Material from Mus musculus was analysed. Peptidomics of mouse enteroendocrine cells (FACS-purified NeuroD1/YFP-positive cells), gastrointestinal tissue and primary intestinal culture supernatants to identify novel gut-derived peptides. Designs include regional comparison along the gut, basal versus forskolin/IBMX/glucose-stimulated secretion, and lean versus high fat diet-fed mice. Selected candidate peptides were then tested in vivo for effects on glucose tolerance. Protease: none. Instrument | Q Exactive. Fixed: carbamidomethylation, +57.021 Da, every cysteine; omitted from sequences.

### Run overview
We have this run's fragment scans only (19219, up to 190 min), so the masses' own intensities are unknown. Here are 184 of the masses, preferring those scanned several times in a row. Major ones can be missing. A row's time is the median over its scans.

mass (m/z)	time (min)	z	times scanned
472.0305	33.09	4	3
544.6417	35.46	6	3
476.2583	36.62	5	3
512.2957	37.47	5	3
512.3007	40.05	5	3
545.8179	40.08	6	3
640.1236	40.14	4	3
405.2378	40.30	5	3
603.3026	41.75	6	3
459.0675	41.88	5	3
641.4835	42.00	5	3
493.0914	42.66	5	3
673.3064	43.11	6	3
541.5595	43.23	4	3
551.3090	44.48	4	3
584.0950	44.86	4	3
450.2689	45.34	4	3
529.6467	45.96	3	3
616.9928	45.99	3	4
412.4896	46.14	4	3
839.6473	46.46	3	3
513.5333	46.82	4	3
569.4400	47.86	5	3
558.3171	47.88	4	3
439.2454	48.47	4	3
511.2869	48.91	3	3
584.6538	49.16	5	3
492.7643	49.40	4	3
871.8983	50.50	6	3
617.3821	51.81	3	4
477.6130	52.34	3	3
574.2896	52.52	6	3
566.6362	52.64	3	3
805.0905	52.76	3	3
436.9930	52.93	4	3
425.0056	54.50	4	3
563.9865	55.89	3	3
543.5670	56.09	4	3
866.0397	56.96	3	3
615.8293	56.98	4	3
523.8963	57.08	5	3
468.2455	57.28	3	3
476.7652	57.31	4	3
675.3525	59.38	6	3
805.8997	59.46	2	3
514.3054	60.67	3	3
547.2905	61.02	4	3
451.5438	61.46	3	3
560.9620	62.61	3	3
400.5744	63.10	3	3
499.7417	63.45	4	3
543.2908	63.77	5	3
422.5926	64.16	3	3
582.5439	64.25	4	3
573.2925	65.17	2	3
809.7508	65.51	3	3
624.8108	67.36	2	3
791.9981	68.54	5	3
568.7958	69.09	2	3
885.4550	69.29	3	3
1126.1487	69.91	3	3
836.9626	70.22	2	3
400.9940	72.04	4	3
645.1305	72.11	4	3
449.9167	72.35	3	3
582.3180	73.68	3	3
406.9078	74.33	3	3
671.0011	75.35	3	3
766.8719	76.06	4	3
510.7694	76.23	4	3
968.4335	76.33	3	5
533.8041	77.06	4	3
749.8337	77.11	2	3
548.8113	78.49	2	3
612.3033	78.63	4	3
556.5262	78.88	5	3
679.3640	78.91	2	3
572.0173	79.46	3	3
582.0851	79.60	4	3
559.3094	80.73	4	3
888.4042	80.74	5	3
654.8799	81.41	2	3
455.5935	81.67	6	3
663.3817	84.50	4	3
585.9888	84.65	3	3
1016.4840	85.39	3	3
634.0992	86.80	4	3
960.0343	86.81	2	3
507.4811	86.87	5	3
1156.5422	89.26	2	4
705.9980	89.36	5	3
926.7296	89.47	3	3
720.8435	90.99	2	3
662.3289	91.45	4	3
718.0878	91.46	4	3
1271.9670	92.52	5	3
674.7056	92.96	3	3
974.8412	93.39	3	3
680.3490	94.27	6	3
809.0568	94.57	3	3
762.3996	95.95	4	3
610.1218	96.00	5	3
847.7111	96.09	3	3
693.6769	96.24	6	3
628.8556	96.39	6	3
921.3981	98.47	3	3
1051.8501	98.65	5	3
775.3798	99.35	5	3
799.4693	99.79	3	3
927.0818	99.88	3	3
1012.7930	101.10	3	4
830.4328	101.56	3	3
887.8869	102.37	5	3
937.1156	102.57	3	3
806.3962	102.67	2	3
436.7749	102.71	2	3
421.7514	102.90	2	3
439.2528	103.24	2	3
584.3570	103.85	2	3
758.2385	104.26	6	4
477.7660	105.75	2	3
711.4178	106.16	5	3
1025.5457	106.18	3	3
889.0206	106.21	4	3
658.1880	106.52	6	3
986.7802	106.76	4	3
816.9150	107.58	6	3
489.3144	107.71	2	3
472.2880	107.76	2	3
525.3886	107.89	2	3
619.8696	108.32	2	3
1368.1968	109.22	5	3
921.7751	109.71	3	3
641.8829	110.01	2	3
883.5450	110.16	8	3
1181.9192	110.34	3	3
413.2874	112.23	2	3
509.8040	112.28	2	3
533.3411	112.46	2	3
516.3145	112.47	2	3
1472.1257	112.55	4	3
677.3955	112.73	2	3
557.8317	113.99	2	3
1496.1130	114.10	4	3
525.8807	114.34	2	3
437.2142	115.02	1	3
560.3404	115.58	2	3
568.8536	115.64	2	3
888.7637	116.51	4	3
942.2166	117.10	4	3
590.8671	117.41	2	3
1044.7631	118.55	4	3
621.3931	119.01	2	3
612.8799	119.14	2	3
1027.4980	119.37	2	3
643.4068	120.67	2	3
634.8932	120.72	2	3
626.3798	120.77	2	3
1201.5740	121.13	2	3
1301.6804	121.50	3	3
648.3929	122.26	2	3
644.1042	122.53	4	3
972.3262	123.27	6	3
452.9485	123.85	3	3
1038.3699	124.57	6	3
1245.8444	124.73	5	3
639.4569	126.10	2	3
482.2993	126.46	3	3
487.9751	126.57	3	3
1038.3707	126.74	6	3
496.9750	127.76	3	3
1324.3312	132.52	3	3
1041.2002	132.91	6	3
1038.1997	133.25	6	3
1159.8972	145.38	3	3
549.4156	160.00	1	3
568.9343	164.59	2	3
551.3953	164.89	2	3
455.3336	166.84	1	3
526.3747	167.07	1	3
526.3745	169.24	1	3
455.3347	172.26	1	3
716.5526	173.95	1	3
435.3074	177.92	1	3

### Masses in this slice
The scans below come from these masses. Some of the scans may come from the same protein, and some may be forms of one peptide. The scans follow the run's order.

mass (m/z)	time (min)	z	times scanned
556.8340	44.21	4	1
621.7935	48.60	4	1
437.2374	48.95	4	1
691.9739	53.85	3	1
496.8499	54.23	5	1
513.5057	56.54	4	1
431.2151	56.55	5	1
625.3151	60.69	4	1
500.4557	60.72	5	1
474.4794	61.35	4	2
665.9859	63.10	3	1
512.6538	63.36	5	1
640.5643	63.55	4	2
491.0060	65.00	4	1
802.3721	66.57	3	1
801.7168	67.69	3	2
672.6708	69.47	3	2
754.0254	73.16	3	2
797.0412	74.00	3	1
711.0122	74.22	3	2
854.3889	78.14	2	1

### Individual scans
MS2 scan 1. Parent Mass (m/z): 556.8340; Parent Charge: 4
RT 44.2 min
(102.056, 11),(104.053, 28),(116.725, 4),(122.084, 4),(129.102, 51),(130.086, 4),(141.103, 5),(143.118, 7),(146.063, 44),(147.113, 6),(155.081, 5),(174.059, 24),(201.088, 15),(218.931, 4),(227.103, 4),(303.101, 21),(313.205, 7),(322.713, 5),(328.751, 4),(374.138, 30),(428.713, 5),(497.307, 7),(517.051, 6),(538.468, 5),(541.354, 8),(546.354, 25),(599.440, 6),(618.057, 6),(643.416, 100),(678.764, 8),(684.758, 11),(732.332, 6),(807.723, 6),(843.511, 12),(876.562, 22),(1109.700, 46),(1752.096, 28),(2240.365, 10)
Ions assigned:
imm(E): 102.056
imm(M): 104.053
y1-H2O: 129.102
y1-NH3: 130.086
a1: 146.063
y1: 147.113
PG internal: 155.081
b1: 174.059
EA internal: 201.088
PE internal: 227.103
b2: 303.101
y6-H2O++: 313.205
b3: 374.138
PGTLK internal: 497.307
y5: 546.354
y6: 643.416
y16++: 876.562
y16: 1752.096
Putative peptide: (+42.01)-MEAVPEKKKKVATVPGTLKK
Probability correct: 90%
Not ruled out: none
Source protein: Large ribosomal subunit protein uL30 (Rpl7, P14148)

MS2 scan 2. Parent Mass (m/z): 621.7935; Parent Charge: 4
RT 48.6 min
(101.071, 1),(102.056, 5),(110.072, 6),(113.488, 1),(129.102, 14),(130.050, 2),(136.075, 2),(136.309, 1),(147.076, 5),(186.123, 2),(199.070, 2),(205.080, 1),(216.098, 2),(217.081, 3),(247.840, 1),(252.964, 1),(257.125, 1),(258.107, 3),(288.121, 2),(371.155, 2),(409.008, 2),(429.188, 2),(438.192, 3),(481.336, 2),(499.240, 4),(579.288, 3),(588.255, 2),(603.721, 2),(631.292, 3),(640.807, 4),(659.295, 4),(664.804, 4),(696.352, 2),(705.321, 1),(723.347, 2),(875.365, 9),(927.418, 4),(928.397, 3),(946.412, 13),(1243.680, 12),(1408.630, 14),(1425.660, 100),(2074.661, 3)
Ions assigned:
imm(Q): 101.071
imm(E): 102.056
imm(H): 110.072
y1-NH3: 130.050
y1: 147.076
GK internal: 186.123
SE-H2O internal: 199.070
SQ internal: 216.098
SE internal: 217.081
y2-H2O: 257.125
y2-NH3: 258.107
PSEG internal: 371.155
b9-H2O++: 429.188
b9++: 438.192
b6: 588.255
b7: 659.295
y12++: 664.804
y6-H2O: 723.347
b9: 875.365
y8: 927.418
b10-H2O: 928.397
b10: 946.412
y13-NH3: 1408.630
y13: 1425.660
Putative peptide: GDGKTEASEALPSEGKGELEHSQQ
Probability correct: 90%
Not ruled out: none
Source protein: Chromogranin-A (Chga, P26339)

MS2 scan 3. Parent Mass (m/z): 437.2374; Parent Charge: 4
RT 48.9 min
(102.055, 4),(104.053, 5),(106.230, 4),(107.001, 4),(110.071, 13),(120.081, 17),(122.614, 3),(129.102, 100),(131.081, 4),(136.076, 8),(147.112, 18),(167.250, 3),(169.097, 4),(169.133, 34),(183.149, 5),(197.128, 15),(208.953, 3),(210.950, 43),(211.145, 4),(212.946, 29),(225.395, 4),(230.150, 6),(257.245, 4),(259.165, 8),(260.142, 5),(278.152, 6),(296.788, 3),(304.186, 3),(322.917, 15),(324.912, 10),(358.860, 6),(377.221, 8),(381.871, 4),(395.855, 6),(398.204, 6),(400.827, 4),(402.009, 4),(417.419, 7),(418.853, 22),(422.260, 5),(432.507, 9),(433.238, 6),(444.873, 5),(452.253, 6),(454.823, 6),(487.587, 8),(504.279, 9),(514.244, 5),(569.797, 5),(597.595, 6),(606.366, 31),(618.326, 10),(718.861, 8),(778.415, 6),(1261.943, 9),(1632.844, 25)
Ions assigned:
imm(M): 104.053
y1-H2O: 129.102
y1: 147.112
a2: 183.149
b2: 211.145
y7+++: 260.142
y2: 278.152
y3: 377.221
PVNS internal: 398.204
y9++: 504.279
y10++: 569.797
y5: 606.366
y11++: 618.326
y13++: 718.861
y7: 778.415
y15: 1632.844
Putative peptide: LPVNSPMTKGDTKVMK
Probability correct: 99%
Not ruled out: none
Source protein: Chromogranin-A (Chga, P26339)

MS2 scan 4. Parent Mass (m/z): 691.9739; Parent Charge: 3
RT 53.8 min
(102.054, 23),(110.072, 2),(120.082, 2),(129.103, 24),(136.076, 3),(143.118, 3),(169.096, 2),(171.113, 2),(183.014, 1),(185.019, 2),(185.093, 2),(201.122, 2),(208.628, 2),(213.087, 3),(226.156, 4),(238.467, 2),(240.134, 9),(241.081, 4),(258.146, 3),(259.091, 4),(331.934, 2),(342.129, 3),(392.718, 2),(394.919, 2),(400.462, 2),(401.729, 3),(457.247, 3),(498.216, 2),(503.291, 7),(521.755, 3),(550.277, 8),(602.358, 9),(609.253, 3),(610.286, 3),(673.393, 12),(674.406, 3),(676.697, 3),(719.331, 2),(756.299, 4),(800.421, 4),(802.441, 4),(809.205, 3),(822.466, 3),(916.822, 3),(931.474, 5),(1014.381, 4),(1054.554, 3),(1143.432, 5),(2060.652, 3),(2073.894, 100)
Ions assigned:
imm(E): 102.054
y1-H2O: 129.103
a2: 213.087
b2: 241.081
y2-H2O: 258.146
a3: 342.129
y7-H2O++: 392.718
y7++: 401.729
b4: 498.216
y4: 503.291
y9-H2O++: 521.755
y5: 602.358
b5-H2O: 609.253
y6: 673.393
b6: 756.299
y7: 802.441
y8: 931.474
b8: 1014.381
b9: 1143.432
precursor: 2073.894
Putative peptide: (-17.03)-QEEKEEEEEEEAVAREK
Probability correct: 99%
Not ruled out: none
Source protein: Chromogranin-A (Chga, P26339)

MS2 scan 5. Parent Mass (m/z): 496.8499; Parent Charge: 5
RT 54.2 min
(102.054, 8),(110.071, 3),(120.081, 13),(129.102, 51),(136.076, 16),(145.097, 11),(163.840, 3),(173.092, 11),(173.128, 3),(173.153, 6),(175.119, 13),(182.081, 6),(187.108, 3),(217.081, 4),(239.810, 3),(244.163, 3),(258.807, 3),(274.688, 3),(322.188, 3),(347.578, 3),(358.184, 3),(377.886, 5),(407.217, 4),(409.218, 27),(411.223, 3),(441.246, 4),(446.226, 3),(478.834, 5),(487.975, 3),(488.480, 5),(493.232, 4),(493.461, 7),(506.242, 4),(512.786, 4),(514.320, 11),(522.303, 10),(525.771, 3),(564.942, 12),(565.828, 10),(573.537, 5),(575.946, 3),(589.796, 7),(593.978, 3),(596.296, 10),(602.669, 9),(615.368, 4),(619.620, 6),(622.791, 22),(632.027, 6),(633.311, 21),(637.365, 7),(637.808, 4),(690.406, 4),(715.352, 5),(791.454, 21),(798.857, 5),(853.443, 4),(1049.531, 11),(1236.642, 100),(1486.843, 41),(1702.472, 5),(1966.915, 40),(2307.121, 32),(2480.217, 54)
Ions assigned:
imm(E): 102.054
imm(F): 120.081
a2: 145.097
b2: 173.092
y1: 175.119
y2: 322.188
y3: 409.218
y8++: 512.786
y4: 522.303
b11++: 622.791
PDRSMK internal: 715.352
y10: 1236.642
precursor: 2480.217
Putative peptide: TAEKRLEGEDDPDRSMKLSFR
Probability correct: 90%
Not ruled out: none
Source protein: Chromogranin-A (Chga, P26339)

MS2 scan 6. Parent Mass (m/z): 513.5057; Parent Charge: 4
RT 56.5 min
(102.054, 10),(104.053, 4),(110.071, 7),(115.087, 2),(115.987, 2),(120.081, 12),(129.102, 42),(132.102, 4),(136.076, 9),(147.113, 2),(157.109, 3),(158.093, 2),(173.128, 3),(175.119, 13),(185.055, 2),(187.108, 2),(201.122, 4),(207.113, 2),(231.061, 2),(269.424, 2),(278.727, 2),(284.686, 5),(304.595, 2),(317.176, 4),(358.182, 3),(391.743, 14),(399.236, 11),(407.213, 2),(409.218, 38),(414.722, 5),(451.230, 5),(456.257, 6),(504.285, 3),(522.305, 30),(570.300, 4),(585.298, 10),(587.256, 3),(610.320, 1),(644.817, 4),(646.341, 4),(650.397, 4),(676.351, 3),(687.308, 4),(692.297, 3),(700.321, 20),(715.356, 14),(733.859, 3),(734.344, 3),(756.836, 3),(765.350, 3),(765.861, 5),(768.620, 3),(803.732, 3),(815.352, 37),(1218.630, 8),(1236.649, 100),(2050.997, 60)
Compared with scan 5, this peptide measures about 429.22 Da lighter. The peaks in common include scan 5's y1, y3, y4 and y10.
Ions assigned:
imm(E): 102.054
imm(M): 104.053
imm(F): 120.081
y1-H2O: 157.109
y1-NH3: 158.093
LS-CO internal: 173.128
y1: 175.119
LS internal: 201.122
DD internal: 231.061
b3: 399.236
y3: 409.218
y11+++: 451.230
b4: 456.257
y4-H2O: 504.285
y4: 522.305
y9++: 570.300
b5: 585.298
PDRSM internal: 587.256
y10-NH3++: 610.320
y5: 650.397
y11++: 676.351
b12-H2O++: 692.297
b6: 700.321
PDRSMK internal: 715.356
y12++: 733.859
b13-NH3++: 756.836
b13++: 765.350
b7: 815.352
y10-H2O: 1218.630
y10: 1236.649
precursor: 2050.997
Putative peptide: RLEGEDDPDRSMKLSFR
Probability correct: 99%
Not ruled out: none
Source protein: Chromogranin-A (Chga, P26339)

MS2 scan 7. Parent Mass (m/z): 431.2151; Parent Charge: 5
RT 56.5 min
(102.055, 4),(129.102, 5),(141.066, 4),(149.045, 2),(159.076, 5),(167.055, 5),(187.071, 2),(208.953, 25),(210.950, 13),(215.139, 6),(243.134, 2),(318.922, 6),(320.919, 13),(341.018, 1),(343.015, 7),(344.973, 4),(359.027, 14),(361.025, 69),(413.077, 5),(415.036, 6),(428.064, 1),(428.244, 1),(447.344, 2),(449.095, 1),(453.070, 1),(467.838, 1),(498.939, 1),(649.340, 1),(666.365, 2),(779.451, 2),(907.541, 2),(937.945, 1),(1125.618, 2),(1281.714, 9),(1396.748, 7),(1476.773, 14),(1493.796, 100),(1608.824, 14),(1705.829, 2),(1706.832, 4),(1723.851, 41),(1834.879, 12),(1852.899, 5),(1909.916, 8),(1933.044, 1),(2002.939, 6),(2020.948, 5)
Ions assigned:
imm(E): 102.055
EG-CO internal: 159.076
EG internal: 187.071
a2: 215.139
b2: 243.134
y5-NH3: 649.340
y5: 666.365
y6: 779.451
y7: 907.541
y9: 1125.618
y10: 1281.714
y11: 1396.748
y12-NH3: 1476.773
y12: 1493.796
y13: 1608.824
y14-H2O: 1705.829
y14-NH3: 1706.832
y14: 1723.851
y15-H2O: 1834.879
y15: 1852.899
y16: 1909.916
y17-H2O: 2020.948
Putative peptide: LEGEDDPDRSMKLSFRTR
Probability correct: 99%
Not ruled out: none
Source protein: Chromogranin-A (Chga, P26339)

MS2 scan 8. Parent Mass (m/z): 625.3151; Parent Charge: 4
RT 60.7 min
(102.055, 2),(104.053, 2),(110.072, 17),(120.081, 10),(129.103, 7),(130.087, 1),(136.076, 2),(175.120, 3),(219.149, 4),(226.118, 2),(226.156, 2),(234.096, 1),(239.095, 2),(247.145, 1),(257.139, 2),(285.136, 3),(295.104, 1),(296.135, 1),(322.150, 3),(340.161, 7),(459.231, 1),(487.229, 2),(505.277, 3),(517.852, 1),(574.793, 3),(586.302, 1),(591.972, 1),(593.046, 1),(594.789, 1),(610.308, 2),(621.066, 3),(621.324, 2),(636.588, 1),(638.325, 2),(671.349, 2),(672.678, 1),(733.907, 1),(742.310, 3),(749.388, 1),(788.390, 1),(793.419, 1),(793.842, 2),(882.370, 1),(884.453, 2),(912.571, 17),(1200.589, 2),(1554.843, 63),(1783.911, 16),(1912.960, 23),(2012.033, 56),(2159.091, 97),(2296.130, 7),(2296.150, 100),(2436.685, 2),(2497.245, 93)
Ions assigned:
imm(E): 102.055
imm(H): 110.072
imm(F): 120.081
y1: 175.120
FV-CO internal: 219.149
FV internal: 247.145
HF-CO internal: 257.139
HF internal: 285.136
b3-H2O: 322.150
b3: 340.161
a4: 459.231
b4: 487.229
y20++++: 574.793
b5: 586.302
precursor-NH3++++: 621.066
y17+++: 638.325
y18+++: 671.349
b15++: 793.842
y7: 912.571
y13: 1554.843
y16: 1783.911
y17: 1912.960
y18: 2012.033
y19: 2159.091
y20: 2296.150
Putative peptide: TTHFVEGGDAGNREDQINRLIR
Probability correct: 90%
Not ruled out: none
Source protein: Large ribosomal subunit protein uL30 (Rpl7, P14148)

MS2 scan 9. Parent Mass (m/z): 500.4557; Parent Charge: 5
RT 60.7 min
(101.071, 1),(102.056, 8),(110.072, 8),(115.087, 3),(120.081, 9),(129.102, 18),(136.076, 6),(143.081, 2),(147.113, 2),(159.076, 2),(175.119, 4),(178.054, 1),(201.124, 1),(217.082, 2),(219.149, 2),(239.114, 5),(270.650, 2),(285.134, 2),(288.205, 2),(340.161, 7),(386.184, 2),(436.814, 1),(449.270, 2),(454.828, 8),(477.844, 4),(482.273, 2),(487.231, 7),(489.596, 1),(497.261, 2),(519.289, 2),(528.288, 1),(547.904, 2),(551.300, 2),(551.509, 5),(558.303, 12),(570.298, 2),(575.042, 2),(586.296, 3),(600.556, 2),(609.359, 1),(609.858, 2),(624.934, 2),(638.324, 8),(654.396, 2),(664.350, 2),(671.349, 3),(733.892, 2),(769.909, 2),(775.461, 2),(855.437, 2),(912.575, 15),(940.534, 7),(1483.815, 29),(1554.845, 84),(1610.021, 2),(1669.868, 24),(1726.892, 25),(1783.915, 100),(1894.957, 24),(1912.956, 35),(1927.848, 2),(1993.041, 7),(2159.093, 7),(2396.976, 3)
The same neutral mass as scan 8, at another charge and at about the same time. The peaks in common include scan 8's y1, y7, y13, y16, y17, y17+++, y18+++ and y19.
Ions assigned:
imm(Q): 101.071
imm(E): 102.056
imm(H): 110.072
imm(F): 120.081
y1: 175.119
TH internal: 239.114
HF internal: 285.134
y2: 288.205
b3: 340.161
THF internal: 386.184
b4: 487.231
a5: 558.303
b5: 586.296
y17+++: 638.324
y18+++: 671.349
y12-NH3++: 733.892
y15-NH3++: 855.437
y7: 912.575
y12: 1483.815
y13: 1554.845
y14: 1669.868
y15: 1726.892
y16: 1783.915
y17-H2O: 1894.957
y17: 1912.956
y19: 2159.093
Putative peptide: TTHFVEGGDAGNREDQINRLIR
Probability correct: 99%
Not ruled out: none
Source protein: Large ribosomal subunit protein uL30 (Rpl7, P14148)

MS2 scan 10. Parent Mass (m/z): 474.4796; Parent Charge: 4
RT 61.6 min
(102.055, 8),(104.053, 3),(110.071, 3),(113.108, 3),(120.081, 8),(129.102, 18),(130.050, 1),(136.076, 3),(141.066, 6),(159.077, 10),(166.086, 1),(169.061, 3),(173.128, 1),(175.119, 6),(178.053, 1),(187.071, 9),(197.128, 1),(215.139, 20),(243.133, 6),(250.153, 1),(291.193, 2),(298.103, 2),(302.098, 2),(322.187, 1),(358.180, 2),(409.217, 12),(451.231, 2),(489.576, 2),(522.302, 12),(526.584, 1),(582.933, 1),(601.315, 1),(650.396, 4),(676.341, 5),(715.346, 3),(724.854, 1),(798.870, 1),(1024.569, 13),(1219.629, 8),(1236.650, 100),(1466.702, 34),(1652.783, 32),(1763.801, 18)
Against scan 6, this peptide measures about 156.10 Da lighter. The peaks in common include that scan's y1, y3, y4, y5, y10, y11++ and y11+++. Shifted by that mass: scan 6's b3 to 243.133 (b2 here).
Ions assigned:
imm(E): 102.055
imm(M): 104.053
imm(F): 120.081
EG-CO internal: 159.077
EG-H2O internal: 169.061
y1: 175.119
EG internal: 187.071
a2: 215.139
b2: 243.133
GED internal: 302.098
y2: 322.187
y3: 409.217
y11+++: 451.231
y12+++: 489.576
y4: 522.302
y5: 650.396
y11++: 676.341
y12-H2O++: 724.854
y8: 1024.569
y10-NH3: 1219.629
y10: 1236.650
y12: 1466.702
y15-H2O: 1763.801
Putative peptide: LEGEDDPDRSMKLSFR
Probability correct: 99%
Not ruled out: none
Source protein: Chromogranin-A (Chga, P26339)

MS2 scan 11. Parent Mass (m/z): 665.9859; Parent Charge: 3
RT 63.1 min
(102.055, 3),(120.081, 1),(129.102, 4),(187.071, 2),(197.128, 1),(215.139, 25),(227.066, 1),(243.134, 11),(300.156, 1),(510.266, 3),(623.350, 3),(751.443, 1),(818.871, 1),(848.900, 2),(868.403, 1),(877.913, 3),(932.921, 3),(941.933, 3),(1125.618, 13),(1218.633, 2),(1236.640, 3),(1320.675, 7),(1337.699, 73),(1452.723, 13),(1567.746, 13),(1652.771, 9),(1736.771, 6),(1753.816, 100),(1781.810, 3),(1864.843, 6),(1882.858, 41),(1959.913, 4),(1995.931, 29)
Compared with scan 10, the neutral mass is about 101.05 Da heavier. Shared peaks include that scan's b2. Shifted by that mass: that scan's y3 to 510.266 (y4 here), y4 to 623.350 (y5 here), y5 to 751.443 (y6 here), y8 to 1125.618 (y9 here), y10 to 1337.699 (y11 here).
Ions assigned:
y1-H2O: 102.055
imm(F): 120.081
EG internal: 187.071
a2: 215.139
b2: 243.134
b3: 300.156
y4: 510.266
y5: 623.350
y6: 751.443
y14++: 848.900
y15-H2O++: 868.403
y16-H2O++: 932.921
y16++: 941.933
y9: 1125.618
y11-NH3: 1320.675
y11: 1337.699
y12: 1452.723
y13: 1567.746
y15: 1753.816
y16-H2O: 1864.843
y16: 1882.858
precursor: 1995.931
Putative peptide: LEGEDDPDRSMKLSFRT
Probability correct: 99%
Not ruled out: none
Source protein: Chromogranin-A (Chga, P26339)

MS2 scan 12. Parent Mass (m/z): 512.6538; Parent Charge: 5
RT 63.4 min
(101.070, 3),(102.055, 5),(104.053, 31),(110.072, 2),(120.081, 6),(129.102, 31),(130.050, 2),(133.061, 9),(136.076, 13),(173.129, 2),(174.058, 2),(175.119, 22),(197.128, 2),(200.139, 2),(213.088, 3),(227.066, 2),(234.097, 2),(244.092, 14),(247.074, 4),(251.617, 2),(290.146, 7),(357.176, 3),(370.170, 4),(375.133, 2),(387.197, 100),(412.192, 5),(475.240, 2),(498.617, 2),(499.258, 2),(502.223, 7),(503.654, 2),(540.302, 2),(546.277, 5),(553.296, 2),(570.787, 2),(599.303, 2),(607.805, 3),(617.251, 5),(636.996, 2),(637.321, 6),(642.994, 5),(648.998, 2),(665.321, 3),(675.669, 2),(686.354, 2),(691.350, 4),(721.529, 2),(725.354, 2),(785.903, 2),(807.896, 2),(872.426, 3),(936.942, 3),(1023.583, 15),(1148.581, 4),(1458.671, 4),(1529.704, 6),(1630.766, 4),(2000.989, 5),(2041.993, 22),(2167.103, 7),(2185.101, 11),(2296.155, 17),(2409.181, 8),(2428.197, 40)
Ions assigned:
imm(Q): 101.070
imm(E): 102.055
imm(M): 104.053
y1: 175.119
AK internal: 200.139
DP internal: 213.088
DQ internal: 244.092
b2: 247.074
y4++: 251.617
y2: 290.146
DQL internal: 357.176
y3-NH3: 370.170
b3: 375.133
y3: 387.197
y4: 502.223
y5: 617.251
y11++: 665.321
y18+++: 691.350
y15++: 872.426
y16++: 936.942
y20-NH3++: 1148.581
y12: 1458.671
y13: 1529.704
y14: 1630.766
y17: 2000.989
y19-H2O: 2167.103
y19: 2185.101
y20-NH3: 2296.155
y21: 2428.197
Putative peptide: MDQLAKELTAEKRLEGEDDPDR
Probability correct: 99%
Not ruled out: none
Source protein: Chromogranin-A (Chga, P26339)

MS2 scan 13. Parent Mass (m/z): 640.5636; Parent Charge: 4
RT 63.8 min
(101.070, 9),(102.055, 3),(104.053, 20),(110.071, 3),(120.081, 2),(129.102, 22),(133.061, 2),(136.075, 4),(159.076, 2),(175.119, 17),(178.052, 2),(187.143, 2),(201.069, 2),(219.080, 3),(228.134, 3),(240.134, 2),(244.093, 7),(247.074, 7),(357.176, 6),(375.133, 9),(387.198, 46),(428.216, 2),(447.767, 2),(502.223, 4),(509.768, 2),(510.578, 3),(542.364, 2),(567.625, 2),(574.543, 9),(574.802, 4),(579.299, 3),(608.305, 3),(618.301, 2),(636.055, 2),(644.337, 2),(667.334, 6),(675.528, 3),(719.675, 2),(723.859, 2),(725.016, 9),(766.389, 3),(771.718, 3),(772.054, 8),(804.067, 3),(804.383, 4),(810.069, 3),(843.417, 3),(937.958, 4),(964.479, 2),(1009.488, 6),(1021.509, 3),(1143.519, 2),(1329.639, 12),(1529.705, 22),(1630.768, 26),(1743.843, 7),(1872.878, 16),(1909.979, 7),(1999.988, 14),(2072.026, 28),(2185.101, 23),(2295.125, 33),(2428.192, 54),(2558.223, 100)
The same neutral mass as scan 12, in a different charge state and at about the same time. The peaks in common include that scan's b3, y1, y3, y4, y13, y14, y19 and y21.
Ions assigned:
imm(Q): 101.070
imm(E): 102.055
imm(M): 104.053
y1: 175.119
a2: 219.080
DQ internal: 244.093
b2: 247.074
DQL internal: 357.176
b3: 375.133
y3: 387.198
DQLA internal: 428.216
y4: 502.223
y13+++: 510.578
precursor-H2O++++: 636.055
b19+++: 725.016
y20+++: 771.718
y21+++: 810.069
y11: 1329.639
y13: 1529.705
y14: 1630.768
y15: 1743.843
y16: 1872.878
y18: 2072.026
y19: 2185.101
y21: 2428.192
Putative peptide: MDQLAKELTAEKRLEGEDDPDR
Probability correct: 99%
Not ruled out: none
Source protein: Chromogranin-A (Chga, P26339)

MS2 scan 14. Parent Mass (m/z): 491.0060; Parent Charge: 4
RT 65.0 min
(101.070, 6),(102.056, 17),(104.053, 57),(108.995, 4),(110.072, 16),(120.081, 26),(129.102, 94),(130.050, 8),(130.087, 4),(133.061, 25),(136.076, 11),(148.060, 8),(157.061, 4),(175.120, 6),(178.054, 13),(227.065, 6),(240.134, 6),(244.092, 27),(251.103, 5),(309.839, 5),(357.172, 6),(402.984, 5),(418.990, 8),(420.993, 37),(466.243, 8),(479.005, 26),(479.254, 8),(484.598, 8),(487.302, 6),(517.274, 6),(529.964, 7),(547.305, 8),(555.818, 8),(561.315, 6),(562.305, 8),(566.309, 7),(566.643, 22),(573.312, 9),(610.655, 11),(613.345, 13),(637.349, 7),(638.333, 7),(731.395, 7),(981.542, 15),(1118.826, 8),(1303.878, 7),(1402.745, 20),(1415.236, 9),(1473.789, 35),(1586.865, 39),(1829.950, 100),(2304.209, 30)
Against scan 13, the neutral mass is about 598.23 Da lighter. Moved by the same mass, divided by the ion's charge: that scan's y11 to 731.395 (y6 here), y18 to 1473.789 (y13 here), y19 to 1586.865 (y14 here), y21 to 1829.950 (y16 here), y21+++ to 610.655 (y16+++ here).
Ions assigned:
imm(Q): 101.070
imm(E): 102.056
imm(M): 104.053
y1-H2O: 130.050
y1: 148.060
DQL internal: 357.172
y8++: 466.243
y10++: 573.312
y16+++: 610.655
y6: 731.395
y12: 1402.745
y13: 1473.789
y14: 1586.865
y16: 1829.950
Putative peptide: MDQLAKELTAEKRLEGE
Probability correct: 99%
Not ruled out: none
Source protein: Chromogranin-A (Chga, P26339)

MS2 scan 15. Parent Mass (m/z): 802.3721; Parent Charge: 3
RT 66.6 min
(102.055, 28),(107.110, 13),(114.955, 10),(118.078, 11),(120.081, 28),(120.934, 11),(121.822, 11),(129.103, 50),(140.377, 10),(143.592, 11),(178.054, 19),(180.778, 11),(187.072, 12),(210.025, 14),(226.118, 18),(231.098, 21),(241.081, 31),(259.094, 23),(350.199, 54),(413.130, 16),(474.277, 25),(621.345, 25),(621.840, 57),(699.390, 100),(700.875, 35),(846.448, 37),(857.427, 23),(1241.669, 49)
Ions assigned:
a1: 102.055
imm(F): 120.081
GE internal: 187.072
PQ internal: 226.118
a2: 231.098
b2-H2O: 241.081
b2: 259.094
y7++: 350.199
b4-H2O: 413.130
y5: 474.277
y12++: 621.345
y7: 699.390
y8: 846.448
y12: 1241.669
Putative peptide: EEDGEEAM(+15.99)VGTPQGLFPQGGKGR
Probability correct: 60%
Not ruled out: something unlisted (40%)
Source protein: Chromogranin-A (Chga, P26339), if the peptide is right

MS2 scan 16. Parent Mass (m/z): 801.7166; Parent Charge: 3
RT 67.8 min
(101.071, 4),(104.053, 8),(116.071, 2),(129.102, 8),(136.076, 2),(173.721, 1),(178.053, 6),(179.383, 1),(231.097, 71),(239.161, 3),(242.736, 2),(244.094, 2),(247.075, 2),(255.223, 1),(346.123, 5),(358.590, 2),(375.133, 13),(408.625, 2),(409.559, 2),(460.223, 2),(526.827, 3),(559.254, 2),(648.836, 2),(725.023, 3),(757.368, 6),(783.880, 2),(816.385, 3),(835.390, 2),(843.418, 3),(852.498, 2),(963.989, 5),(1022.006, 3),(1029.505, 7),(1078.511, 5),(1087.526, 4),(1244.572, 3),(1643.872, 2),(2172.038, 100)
Compared with scan 13, this peptide measures about 156.10 Da lighter. Recurring here: that scan's b2 and b3. Moved by the same mass: that scan's y3 to 231.097 (y2 here), y4 to 346.123 (y3 here).
Ions assigned:
imm(Q): 101.071
imm(M): 104.053
y2: 231.097
b2: 247.075
y3: 346.123
b3: 375.133
b5: 559.254
b7: 816.385
b18++: 1029.505
b19-NH3++: 1078.511
Putative peptide: MDQLAKELTAEKRLEGEDDPD
Probability correct: 90%
Not ruled out: none
Source protein: Chromogranin-A (Chga, P26339)

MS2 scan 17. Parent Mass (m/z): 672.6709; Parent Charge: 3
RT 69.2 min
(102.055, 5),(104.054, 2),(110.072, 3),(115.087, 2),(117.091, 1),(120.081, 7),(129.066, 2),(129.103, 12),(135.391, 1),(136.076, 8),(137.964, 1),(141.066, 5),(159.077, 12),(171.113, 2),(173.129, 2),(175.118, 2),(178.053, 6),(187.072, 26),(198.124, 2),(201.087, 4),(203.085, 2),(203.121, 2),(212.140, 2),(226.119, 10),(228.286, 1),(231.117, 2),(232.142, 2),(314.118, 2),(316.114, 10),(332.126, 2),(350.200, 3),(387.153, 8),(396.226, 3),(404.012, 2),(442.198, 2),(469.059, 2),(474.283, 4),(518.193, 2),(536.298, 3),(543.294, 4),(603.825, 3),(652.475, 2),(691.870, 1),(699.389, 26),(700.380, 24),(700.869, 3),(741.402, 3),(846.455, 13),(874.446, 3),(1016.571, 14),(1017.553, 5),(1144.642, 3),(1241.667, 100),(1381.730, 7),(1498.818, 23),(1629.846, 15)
Ions assigned:
imm(E): 102.055
imm(M): 104.054
imm(F): 120.081
a2: 159.077
GL internal: 171.113
y1: 175.118
b2: 187.072
PQ-CO internal: 198.124
EA internal: 201.087
AM internal: 203.085
MV-CO internal: 203.121
PQ internal: 226.119
MV internal: 231.117
y2: 232.142
EAM-H2O internal: 314.118
b3: 316.114
EAM internal: 332.126
y7++: 350.200
b4: 387.153
PQGL internal: 396.226
y5: 474.283
b5: 518.193
PQGLF internal: 543.294
y14-NH3++: 691.870
y7: 699.389
y14++: 700.380
y15-NH3++: 741.402
y8: 846.455
y10: 1016.571
y11: 1144.642
y12: 1241.667
y14-H2O: 1381.730
y15: 1498.818
y16: 1629.846
Putative peptide: GEEAMVGTPQGLFPQGGKGR
Probability correct: 99%
Not ruled out: none
Source protein: Chromogranin-A (Chga, P26339)

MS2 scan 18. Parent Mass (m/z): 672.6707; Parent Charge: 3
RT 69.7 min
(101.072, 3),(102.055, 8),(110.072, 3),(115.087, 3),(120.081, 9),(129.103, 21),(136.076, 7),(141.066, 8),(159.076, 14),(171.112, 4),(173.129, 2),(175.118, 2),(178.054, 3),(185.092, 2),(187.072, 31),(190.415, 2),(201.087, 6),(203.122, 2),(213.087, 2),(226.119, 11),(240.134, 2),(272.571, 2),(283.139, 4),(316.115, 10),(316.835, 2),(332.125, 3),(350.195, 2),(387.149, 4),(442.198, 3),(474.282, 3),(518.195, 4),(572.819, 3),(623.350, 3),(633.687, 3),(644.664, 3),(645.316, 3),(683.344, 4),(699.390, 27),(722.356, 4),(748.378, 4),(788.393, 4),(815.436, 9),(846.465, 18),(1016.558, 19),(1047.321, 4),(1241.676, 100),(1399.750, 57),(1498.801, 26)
The same precursor as scan 17. The peaks in common include that scan's y1, y5, y7, y7++, y8, y10, y12 and y15.
Ions assigned:
imm(Q): 101.072
imm(E): 102.055
imm(F): 120.081
a2: 159.076
GL internal: 171.112
y1: 175.118
b2: 187.072
EA internal: 201.087
PQ internal: 226.119
PQG internal: 283.139
b3: 316.115
EAM internal: 332.125
y7++: 350.195
b4: 387.149
y5: 474.282
b5: 518.195
y11++: 572.819
y7: 699.390
y16++: 815.436
y8: 846.465
y10: 1016.558
y12: 1241.676
y14: 1399.750
y15: 1498.801
Putative peptide: GEEAMVGTPQGLFPQGGKGR
Probability correct: 99%
Not ruled out: none
Source protein: Chromogranin-A (Chga, P26339)

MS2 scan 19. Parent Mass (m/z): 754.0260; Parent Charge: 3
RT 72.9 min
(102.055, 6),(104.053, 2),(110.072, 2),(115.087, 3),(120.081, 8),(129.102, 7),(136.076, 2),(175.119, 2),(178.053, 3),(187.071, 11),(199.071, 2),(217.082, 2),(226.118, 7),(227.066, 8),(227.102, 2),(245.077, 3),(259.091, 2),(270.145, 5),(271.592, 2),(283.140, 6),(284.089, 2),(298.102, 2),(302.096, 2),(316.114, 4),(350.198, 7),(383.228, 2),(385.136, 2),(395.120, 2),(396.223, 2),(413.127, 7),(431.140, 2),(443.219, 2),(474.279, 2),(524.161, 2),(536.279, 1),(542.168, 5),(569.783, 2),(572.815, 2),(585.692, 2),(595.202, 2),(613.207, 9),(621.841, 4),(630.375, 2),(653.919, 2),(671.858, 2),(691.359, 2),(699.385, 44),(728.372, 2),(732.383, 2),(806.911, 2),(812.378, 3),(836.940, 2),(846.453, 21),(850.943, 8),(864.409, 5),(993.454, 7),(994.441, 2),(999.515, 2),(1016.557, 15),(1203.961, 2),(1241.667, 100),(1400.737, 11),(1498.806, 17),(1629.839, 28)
Relative to scan 17, this peptide measures about 244.07 Da heavier. Shared peaks include that scan's y5, y7, y7++, y8, y10, y12, y15 and y16. Shifted by that mass: scan 17's b2 to 431.140 (b4 here).
Ions assigned:
a1: 102.055
imm(M): 104.053
imm(F): 120.081
y1: 175.119
GE internal: 187.071
a2: 217.082
PQ internal: 226.118
b2-H2O: 227.066
b2: 245.077
EE internal: 259.091
PQG internal: 283.140
b3-H2O: 284.089
GEE-H2O internal: 298.102
b3: 302.096
GEE internal: 316.114
y7++: 350.198
PQGL internal: 396.223
b4-H2O: 413.127
b4: 431.140
y5: 474.279
b5-H2O: 542.168
y11++: 572.815
b6-H2O: 613.207
y13++: 671.858
y14-H2O++: 691.359
y7: 699.385
y16-NH3++: 806.911
y8: 846.453
y17++: 850.943
y10: 1016.557
y12: 1241.667
y15: 1498.806
y16: 1629.839
Putative peptide: EDGEEAMVGTPQGLFPQGGKGR
Probability correct: 99%
Not ruled out: none
Source protein: Chromogranin-A (Chga, P26339)

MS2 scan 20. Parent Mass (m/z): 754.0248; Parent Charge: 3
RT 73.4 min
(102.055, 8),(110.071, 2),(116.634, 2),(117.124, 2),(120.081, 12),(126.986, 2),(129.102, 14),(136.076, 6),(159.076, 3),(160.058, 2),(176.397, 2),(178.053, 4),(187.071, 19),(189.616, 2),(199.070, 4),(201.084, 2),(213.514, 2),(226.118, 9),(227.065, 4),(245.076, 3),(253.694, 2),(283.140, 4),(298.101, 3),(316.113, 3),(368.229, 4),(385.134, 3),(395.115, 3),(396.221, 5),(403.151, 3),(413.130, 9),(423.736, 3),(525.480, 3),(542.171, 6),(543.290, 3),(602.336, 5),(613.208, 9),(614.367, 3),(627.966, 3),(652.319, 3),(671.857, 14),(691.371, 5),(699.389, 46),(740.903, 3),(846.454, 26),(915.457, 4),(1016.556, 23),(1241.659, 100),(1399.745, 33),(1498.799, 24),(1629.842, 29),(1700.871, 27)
The same precursor as scan 19. The peaks in common include that scan's b2, y7, y8, y10, y12, y13++, y15 and y16.
Ions assigned:
a1: 102.055
imm(F): 120.081
GT internal: 159.076
GE internal: 187.071
EA internal: 201.084
PQ internal: 226.118
b2-H2O: 227.065
b2: 245.076
PQG internal: 283.140
GEE-H2O internal: 298.101
GEE internal: 316.113
PQGL internal: 396.221
b4-H2O: 413.130
y8++: 423.736
b5-H2O: 542.171
PQGLF internal: 543.290
y6: 602.336
b6-H2O: 613.208
y13++: 671.857
y14-H2O++: 691.371
y7: 699.389
y15-H2O++: 740.903
y8: 846.454
y18++: 915.457
y10: 1016.556
y12: 1241.659
y14: 1399.745
y15: 1498.799
y16: 1629.842
y17: 1700.871
Putative peptide: EDGEEAMVGTPQGLFPQGGKGR
Probability correct: 99%
Not ruled out: none
Source protein: Chromogranin-A (Chga, P26339)

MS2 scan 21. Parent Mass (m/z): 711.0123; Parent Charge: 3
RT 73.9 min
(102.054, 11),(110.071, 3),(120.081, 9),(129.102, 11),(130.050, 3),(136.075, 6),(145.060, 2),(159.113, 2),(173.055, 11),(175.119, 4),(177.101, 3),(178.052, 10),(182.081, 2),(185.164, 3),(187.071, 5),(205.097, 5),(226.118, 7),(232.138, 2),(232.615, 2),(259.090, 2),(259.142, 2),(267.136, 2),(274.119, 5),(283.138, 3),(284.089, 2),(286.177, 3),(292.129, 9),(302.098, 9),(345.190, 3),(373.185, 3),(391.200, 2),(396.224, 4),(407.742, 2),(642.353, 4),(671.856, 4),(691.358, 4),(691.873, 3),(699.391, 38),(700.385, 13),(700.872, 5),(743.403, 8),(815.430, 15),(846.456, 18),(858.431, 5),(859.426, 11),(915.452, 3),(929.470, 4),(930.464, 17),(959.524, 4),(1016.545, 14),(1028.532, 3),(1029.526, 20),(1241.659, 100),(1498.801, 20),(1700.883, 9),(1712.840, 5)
Compared with scan 17, the neutral mass is about 115.02 Da heavier. Recurring here: scan 17's y1, y2, y7, y8, y12, y14++ and y15. Moved by the same mass: scan 17's b2 to 302.098 (b3 here).
Ions assigned:
imm(E): 102.054
imm(F): 120.081
a2: 145.060
b2: 173.055
y1: 175.119
GE internal: 187.071
PQ internal: 226.118
y2: 232.138
EE internal: 259.090
PQG internal: 283.138
b3-H2O: 284.089
b3: 302.098
FPQ internal: 373.185
PQGL internal: 396.224
y13++: 671.856
y14-H2O++: 691.358
y14-NH3++: 691.873
y7: 699.391
y14++: 700.385
y16++: 815.430
y8: 846.456
y18++: 915.452
y9: 959.524
y10: 1016.545
y12: 1241.659
y15: 1498.801
y17: 1700.883
Putative peptide: DGEEAMVGTPQGLFPQGGKGR
Probability correct: 99%
Not ruled out: none
Source protein: Chromogranin-A (Chga, P26339)
Likely co-fragmented peptide: GFSVVADTPELQR (2+, m/z 709.87): b2 205.097, b3 292.129, y5 642.353, y6 743.403, y7 858.431, y8 929.470, y9 1028.532

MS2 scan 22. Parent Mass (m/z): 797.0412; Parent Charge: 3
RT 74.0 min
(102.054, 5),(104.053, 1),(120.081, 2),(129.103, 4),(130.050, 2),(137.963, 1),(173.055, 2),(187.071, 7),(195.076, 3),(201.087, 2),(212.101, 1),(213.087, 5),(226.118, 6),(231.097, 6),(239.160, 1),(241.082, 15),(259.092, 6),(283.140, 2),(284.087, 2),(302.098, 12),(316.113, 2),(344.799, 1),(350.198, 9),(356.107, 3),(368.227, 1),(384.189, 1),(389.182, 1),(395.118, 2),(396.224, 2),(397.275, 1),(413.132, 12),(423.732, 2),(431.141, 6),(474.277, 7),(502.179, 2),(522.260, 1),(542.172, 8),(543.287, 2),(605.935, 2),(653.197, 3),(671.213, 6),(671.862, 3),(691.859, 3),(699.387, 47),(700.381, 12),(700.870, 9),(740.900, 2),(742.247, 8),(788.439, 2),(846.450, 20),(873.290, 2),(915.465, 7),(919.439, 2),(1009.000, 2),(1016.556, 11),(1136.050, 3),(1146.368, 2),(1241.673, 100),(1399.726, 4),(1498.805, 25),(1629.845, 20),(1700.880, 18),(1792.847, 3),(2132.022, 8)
Compared with scan 19, this peptide measures about 129.05 Da heavier. Recurring here: that scan's y7, y7++, y8, y10, y12, y13++, y15 and y16. Moved by the same mass, divided by the ion's charge: scan 19's b3 to 431.141 (b4 here), y17++ to 915.465 (y18++ here).
Ions assigned:
a1: 102.054
imm(M): 104.053
imm(F): 120.081
DG internal: 173.055
GE internal: 187.071
EA internal: 201.087
PQ internal: 226.118
a2: 231.097
b2-H2O: 241.082
b2: 259.092
PQG internal: 283.140
EDG-H2O internal: 284.087
EDG internal: 302.098
GEE internal: 316.113
y7++: 350.198
b3-H2O: 356.107
GTPQ internal: 384.189
MVGT internal: 389.182
PQGL internal: 396.224
b4-H2O: 413.132
y8++: 423.732
b4: 431.141
y5: 474.277
b5-H2O: 542.172
PQGLF internal: 543.287
b6-H2O: 671.213
y13++: 671.862
y14-NH3++: 691.859
y7: 699.387
y14++: 700.381
y15-H2O++: 740.900
b7-H2O: 742.247
y8: 846.450
b8-H2O: 873.290
y18++: 915.465
y10: 1016.556
y12: 1241.673
y14: 1399.726
y15: 1498.805
y16: 1629.845
y17: 1700.880
Putative peptide: EEDGEEAMVGTPQGLFPQGGKGR
Probability correct: 99%
Not ruled out: none
Source protein: Chromogranin-A (Chga, P26339)

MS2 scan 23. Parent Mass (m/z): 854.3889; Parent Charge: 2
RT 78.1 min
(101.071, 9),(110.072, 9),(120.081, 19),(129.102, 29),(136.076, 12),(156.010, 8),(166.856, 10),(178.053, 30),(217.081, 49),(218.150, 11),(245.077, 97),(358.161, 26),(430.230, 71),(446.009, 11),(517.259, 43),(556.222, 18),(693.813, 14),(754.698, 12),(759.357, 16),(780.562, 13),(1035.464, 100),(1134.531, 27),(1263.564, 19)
Ions assigned:
imm(Q): 101.071
imm(F): 120.081
y1-H2O: 129.102
a2: 217.081
y2: 218.150
b2: 245.077
b3: 358.161
y4: 430.230
y5: 517.259
b5-H2O: 556.222
y7: 759.357
y9: 1035.464
y10: 1134.531
y11: 1263.564
Putative peptide: DELSEVFENQSPDAK
Probability correct: 99%
Not ruled out: none
Source protein: Chromogranin-A (Chga, P26339)

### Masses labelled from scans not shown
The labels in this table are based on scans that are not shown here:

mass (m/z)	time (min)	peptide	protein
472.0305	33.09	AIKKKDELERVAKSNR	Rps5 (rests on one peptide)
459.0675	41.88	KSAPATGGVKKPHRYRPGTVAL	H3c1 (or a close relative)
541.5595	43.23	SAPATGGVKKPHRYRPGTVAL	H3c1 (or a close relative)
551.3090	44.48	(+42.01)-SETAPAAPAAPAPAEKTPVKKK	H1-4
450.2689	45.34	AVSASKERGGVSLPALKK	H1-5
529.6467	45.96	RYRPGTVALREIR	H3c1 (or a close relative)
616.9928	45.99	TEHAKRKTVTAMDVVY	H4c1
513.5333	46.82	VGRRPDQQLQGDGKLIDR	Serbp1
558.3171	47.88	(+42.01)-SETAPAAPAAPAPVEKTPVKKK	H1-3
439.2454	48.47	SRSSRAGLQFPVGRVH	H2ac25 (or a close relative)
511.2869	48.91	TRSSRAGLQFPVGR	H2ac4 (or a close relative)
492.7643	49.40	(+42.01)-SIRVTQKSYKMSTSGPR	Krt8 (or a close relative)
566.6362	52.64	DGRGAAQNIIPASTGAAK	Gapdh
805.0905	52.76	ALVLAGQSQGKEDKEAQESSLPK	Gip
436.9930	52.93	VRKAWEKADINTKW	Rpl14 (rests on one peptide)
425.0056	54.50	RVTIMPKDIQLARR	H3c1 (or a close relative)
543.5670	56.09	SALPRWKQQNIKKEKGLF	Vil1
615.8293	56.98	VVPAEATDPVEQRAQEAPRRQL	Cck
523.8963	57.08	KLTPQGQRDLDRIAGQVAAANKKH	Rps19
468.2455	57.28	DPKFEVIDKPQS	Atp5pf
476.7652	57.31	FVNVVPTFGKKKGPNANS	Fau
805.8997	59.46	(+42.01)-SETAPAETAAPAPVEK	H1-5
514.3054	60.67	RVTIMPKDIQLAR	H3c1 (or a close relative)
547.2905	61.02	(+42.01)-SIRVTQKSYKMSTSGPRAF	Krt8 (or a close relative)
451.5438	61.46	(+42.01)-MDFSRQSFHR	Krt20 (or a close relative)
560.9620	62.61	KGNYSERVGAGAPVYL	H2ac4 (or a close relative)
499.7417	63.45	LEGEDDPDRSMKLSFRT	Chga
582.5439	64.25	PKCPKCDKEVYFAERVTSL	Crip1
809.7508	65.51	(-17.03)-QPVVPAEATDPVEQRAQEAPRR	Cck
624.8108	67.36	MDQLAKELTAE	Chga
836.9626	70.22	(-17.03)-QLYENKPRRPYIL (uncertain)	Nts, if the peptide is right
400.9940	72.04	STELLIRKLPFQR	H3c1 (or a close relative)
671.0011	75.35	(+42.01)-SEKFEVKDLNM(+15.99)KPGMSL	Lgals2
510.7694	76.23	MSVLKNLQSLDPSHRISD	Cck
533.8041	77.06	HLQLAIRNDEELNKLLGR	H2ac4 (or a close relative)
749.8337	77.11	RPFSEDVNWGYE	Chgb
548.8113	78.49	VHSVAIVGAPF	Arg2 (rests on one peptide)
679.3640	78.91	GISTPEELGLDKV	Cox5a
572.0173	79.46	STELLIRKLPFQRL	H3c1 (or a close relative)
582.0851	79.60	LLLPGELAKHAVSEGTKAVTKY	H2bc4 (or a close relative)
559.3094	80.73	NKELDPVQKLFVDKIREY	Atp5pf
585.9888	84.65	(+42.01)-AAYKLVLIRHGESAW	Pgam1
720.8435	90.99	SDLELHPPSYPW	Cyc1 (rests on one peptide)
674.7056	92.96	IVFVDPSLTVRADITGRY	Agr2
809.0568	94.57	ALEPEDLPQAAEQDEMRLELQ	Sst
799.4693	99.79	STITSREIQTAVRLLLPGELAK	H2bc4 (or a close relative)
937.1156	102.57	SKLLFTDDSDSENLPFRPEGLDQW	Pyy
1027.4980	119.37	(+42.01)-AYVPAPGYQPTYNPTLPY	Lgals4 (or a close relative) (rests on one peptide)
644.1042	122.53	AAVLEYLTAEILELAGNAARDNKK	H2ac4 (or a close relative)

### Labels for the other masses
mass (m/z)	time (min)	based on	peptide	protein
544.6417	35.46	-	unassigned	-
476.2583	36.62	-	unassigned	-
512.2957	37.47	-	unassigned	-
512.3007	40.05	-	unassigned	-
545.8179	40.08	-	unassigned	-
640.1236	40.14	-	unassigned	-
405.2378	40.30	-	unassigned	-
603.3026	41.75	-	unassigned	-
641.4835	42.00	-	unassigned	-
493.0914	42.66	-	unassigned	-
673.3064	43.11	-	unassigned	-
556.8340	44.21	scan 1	(+42.01)-MEAVPEKKKKVATVPGTLKK	Rpl7
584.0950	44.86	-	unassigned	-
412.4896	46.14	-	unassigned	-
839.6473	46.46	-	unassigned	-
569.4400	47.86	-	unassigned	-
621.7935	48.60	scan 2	GDGKTEASEALPSEGKGELEHSQQ	Chga
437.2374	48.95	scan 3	LPVNSPMTKGDTKVMK	Chga
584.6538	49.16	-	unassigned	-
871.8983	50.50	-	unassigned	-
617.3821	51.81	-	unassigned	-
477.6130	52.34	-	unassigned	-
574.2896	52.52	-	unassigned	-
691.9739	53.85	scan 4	(-17.03)-QEEKEEEEEEEAVAREK	Chga
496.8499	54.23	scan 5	TAEKRLEGEDDPDRSMKLSFR	Chga
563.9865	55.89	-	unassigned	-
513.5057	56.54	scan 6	RLEGEDDPDRSMKLSFR	Chga
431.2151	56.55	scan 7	LEGEDDPDRSMKLSFRTR	Chga
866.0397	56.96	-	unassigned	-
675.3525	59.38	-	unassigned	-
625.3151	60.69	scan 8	TTHFVEGGDAGNREDQINRLIR	Rpl7
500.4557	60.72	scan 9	TTHFVEGGDAGNREDQINRLIR	Rpl7
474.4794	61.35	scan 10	LEGEDDPDRSMKLSFR	Chga
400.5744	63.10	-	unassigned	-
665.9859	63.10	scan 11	LEGEDDPDRSMKLSFRT	Chga
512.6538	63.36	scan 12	MDQLAKELTAEKRLEGEDDPDR	Chga
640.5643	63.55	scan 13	MDQLAKELTAEKRLEGEDDPDR	Chga
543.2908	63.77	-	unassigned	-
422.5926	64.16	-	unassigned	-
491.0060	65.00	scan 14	MDQLAKELTAEKRLEGE	Chga
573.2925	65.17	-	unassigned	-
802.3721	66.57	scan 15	EEDGEEAM(+15.99)VGTPQGLFPQGGKGR (uncertain)	Chga, if the peptide is right
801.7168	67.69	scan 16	MDQLAKELTAEKRLEGEDDPD	Chga
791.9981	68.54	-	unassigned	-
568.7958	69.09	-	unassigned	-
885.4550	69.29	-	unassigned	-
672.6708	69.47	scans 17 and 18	GEEAMVGTPQGLFPQGGKGR	Chga
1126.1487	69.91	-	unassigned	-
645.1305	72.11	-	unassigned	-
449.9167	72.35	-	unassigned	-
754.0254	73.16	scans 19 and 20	EDGEEAMVGTPQGLFPQGGKGR	Chga
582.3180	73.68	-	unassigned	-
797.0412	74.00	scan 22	EEDGEEAMVGTPQGLFPQGGKGR	Chga
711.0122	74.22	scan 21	DGEEAMVGTPQGLFPQGGKGR	Chga
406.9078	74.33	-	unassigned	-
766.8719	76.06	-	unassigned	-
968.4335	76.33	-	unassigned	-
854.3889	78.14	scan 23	DELSEVFENQSPDAK	Chga
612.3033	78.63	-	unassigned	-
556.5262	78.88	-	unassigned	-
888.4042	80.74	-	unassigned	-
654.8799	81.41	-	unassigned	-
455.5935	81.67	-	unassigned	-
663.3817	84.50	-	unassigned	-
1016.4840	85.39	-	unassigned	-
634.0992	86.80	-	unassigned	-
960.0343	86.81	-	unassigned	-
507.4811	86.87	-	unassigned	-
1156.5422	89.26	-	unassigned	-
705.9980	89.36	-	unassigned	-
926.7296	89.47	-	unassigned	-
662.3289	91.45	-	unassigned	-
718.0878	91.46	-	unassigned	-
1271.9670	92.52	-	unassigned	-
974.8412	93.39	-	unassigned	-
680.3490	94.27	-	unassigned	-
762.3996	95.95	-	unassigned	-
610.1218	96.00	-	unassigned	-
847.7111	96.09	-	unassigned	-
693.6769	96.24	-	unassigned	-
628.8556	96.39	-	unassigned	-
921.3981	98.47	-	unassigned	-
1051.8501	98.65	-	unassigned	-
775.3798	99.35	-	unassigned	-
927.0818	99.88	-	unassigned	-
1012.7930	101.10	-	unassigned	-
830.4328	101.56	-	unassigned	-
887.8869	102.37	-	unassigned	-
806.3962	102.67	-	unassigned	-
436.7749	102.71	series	probably a PEG-type polymer or detergent, one of a series 44.026 Da apart in neutral mass	-
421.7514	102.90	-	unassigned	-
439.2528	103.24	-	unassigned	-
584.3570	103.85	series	probably a PEG-type polymer or detergent, one of a series 44.026 Da apart in neutral mass	-
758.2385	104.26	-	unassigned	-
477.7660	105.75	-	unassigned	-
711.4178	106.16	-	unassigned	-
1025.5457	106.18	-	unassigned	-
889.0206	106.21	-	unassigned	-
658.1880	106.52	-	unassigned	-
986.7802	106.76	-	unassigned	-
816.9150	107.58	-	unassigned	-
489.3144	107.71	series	probably a PEG-type polymer or detergent, one of a series 44.026 Da apart in neutral mass	-
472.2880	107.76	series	probably a PEG-type polymer or detergent, one of a series 44.026 Da apart in neutral mass	-
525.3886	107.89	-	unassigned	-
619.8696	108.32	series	probably a PEG-type polymer or detergent, one of a series 44.026 Da apart in neutral mass	-
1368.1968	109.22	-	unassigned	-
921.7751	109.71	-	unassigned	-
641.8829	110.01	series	probably a PEG-type polymer or detergent, one of a series 44.026 Da apart in neutral mass	-
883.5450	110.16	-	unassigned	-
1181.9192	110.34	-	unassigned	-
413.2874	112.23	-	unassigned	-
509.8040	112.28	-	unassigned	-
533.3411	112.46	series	probably a PEG-type polymer or detergent, one of a series 44.026 Da apart in neutral mass	-
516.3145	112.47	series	probably a PEG-type polymer or detergent, one of a series 44.026 Da apart in neutral mass	-
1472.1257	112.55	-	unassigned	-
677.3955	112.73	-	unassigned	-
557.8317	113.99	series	probably a PEG-type polymer or detergent, one of a series 44.026 Da apart in neutral mass	-
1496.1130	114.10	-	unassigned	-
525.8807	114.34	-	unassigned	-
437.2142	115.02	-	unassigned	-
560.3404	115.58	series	probably a PEG-type polymer or detergent, one of a series 44.026 Da apart in neutral mass	-
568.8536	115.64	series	probably a PEG-type polymer or detergent, one of a series 44.026 Da apart in neutral mass	-
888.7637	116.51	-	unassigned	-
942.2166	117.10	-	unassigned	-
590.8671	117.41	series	probably a PEG-type polymer or detergent, one of a series 44.026 Da apart in neutral mass	-
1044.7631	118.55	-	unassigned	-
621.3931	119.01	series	probably a PEG-type polymer or detergent, one of a series 44.026 Da apart in neutral mass	-
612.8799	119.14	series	probably a PEG-type polymer or detergent, one of a series 44.026 Da apart in neutral mass	-
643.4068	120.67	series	probably a PEG-type polymer or detergent, one of a series 44.026 Da apart in neutral mass	-
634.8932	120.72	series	probably a PEG-type polymer or detergent, one of a series 44.026 Da apart in neutral mass	-
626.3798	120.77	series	probably a PEG-type polymer or detergent, one of a series 44.026 Da apart in neutral mass	-
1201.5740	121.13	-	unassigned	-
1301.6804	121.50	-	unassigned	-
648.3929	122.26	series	probably a PEG-type polymer or detergent, one of a series 44.026 Da apart in neutral mass	-
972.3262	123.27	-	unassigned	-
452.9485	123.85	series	probably a PEG-type polymer or detergent, one of a series 44.026 Da apart in neutral mass	-
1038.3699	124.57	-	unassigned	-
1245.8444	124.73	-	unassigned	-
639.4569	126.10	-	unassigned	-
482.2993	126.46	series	probably a PEG-type polymer or detergent, one of a series 44.026 Da apart in neutral mass	-
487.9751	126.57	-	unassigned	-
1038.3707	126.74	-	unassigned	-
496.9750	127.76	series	probably a PEG-type polymer or detergent, one of a series 44.026 Da apart in neutral mass	-
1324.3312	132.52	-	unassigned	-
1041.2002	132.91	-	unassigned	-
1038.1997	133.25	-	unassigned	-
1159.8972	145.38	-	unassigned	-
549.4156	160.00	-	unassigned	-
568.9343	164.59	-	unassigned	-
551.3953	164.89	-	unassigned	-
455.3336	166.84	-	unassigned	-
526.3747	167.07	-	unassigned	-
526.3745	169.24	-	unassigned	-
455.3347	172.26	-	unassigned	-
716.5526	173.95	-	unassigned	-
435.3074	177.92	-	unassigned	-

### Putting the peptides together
- Scans 1, 8 and 9: 2 peptides of Large ribosomal subunit protein uL30 (Rpl7, P14148). These scans cover residues 1-20 and 246-267 of its 270 residues.
- Scans 2, 3, 4, 5, 6, 7, 10, 11, 12, 13, 14, 16, 17, 18, 19, 20, 21, 22 and 23: 16 peptides of Chromogranin-A (Chga, P26339). These scans cover residues 19-34, 122-136, 235-251, 287-333 and 361-391 of its 463 residues. Scan 15 may belong here too.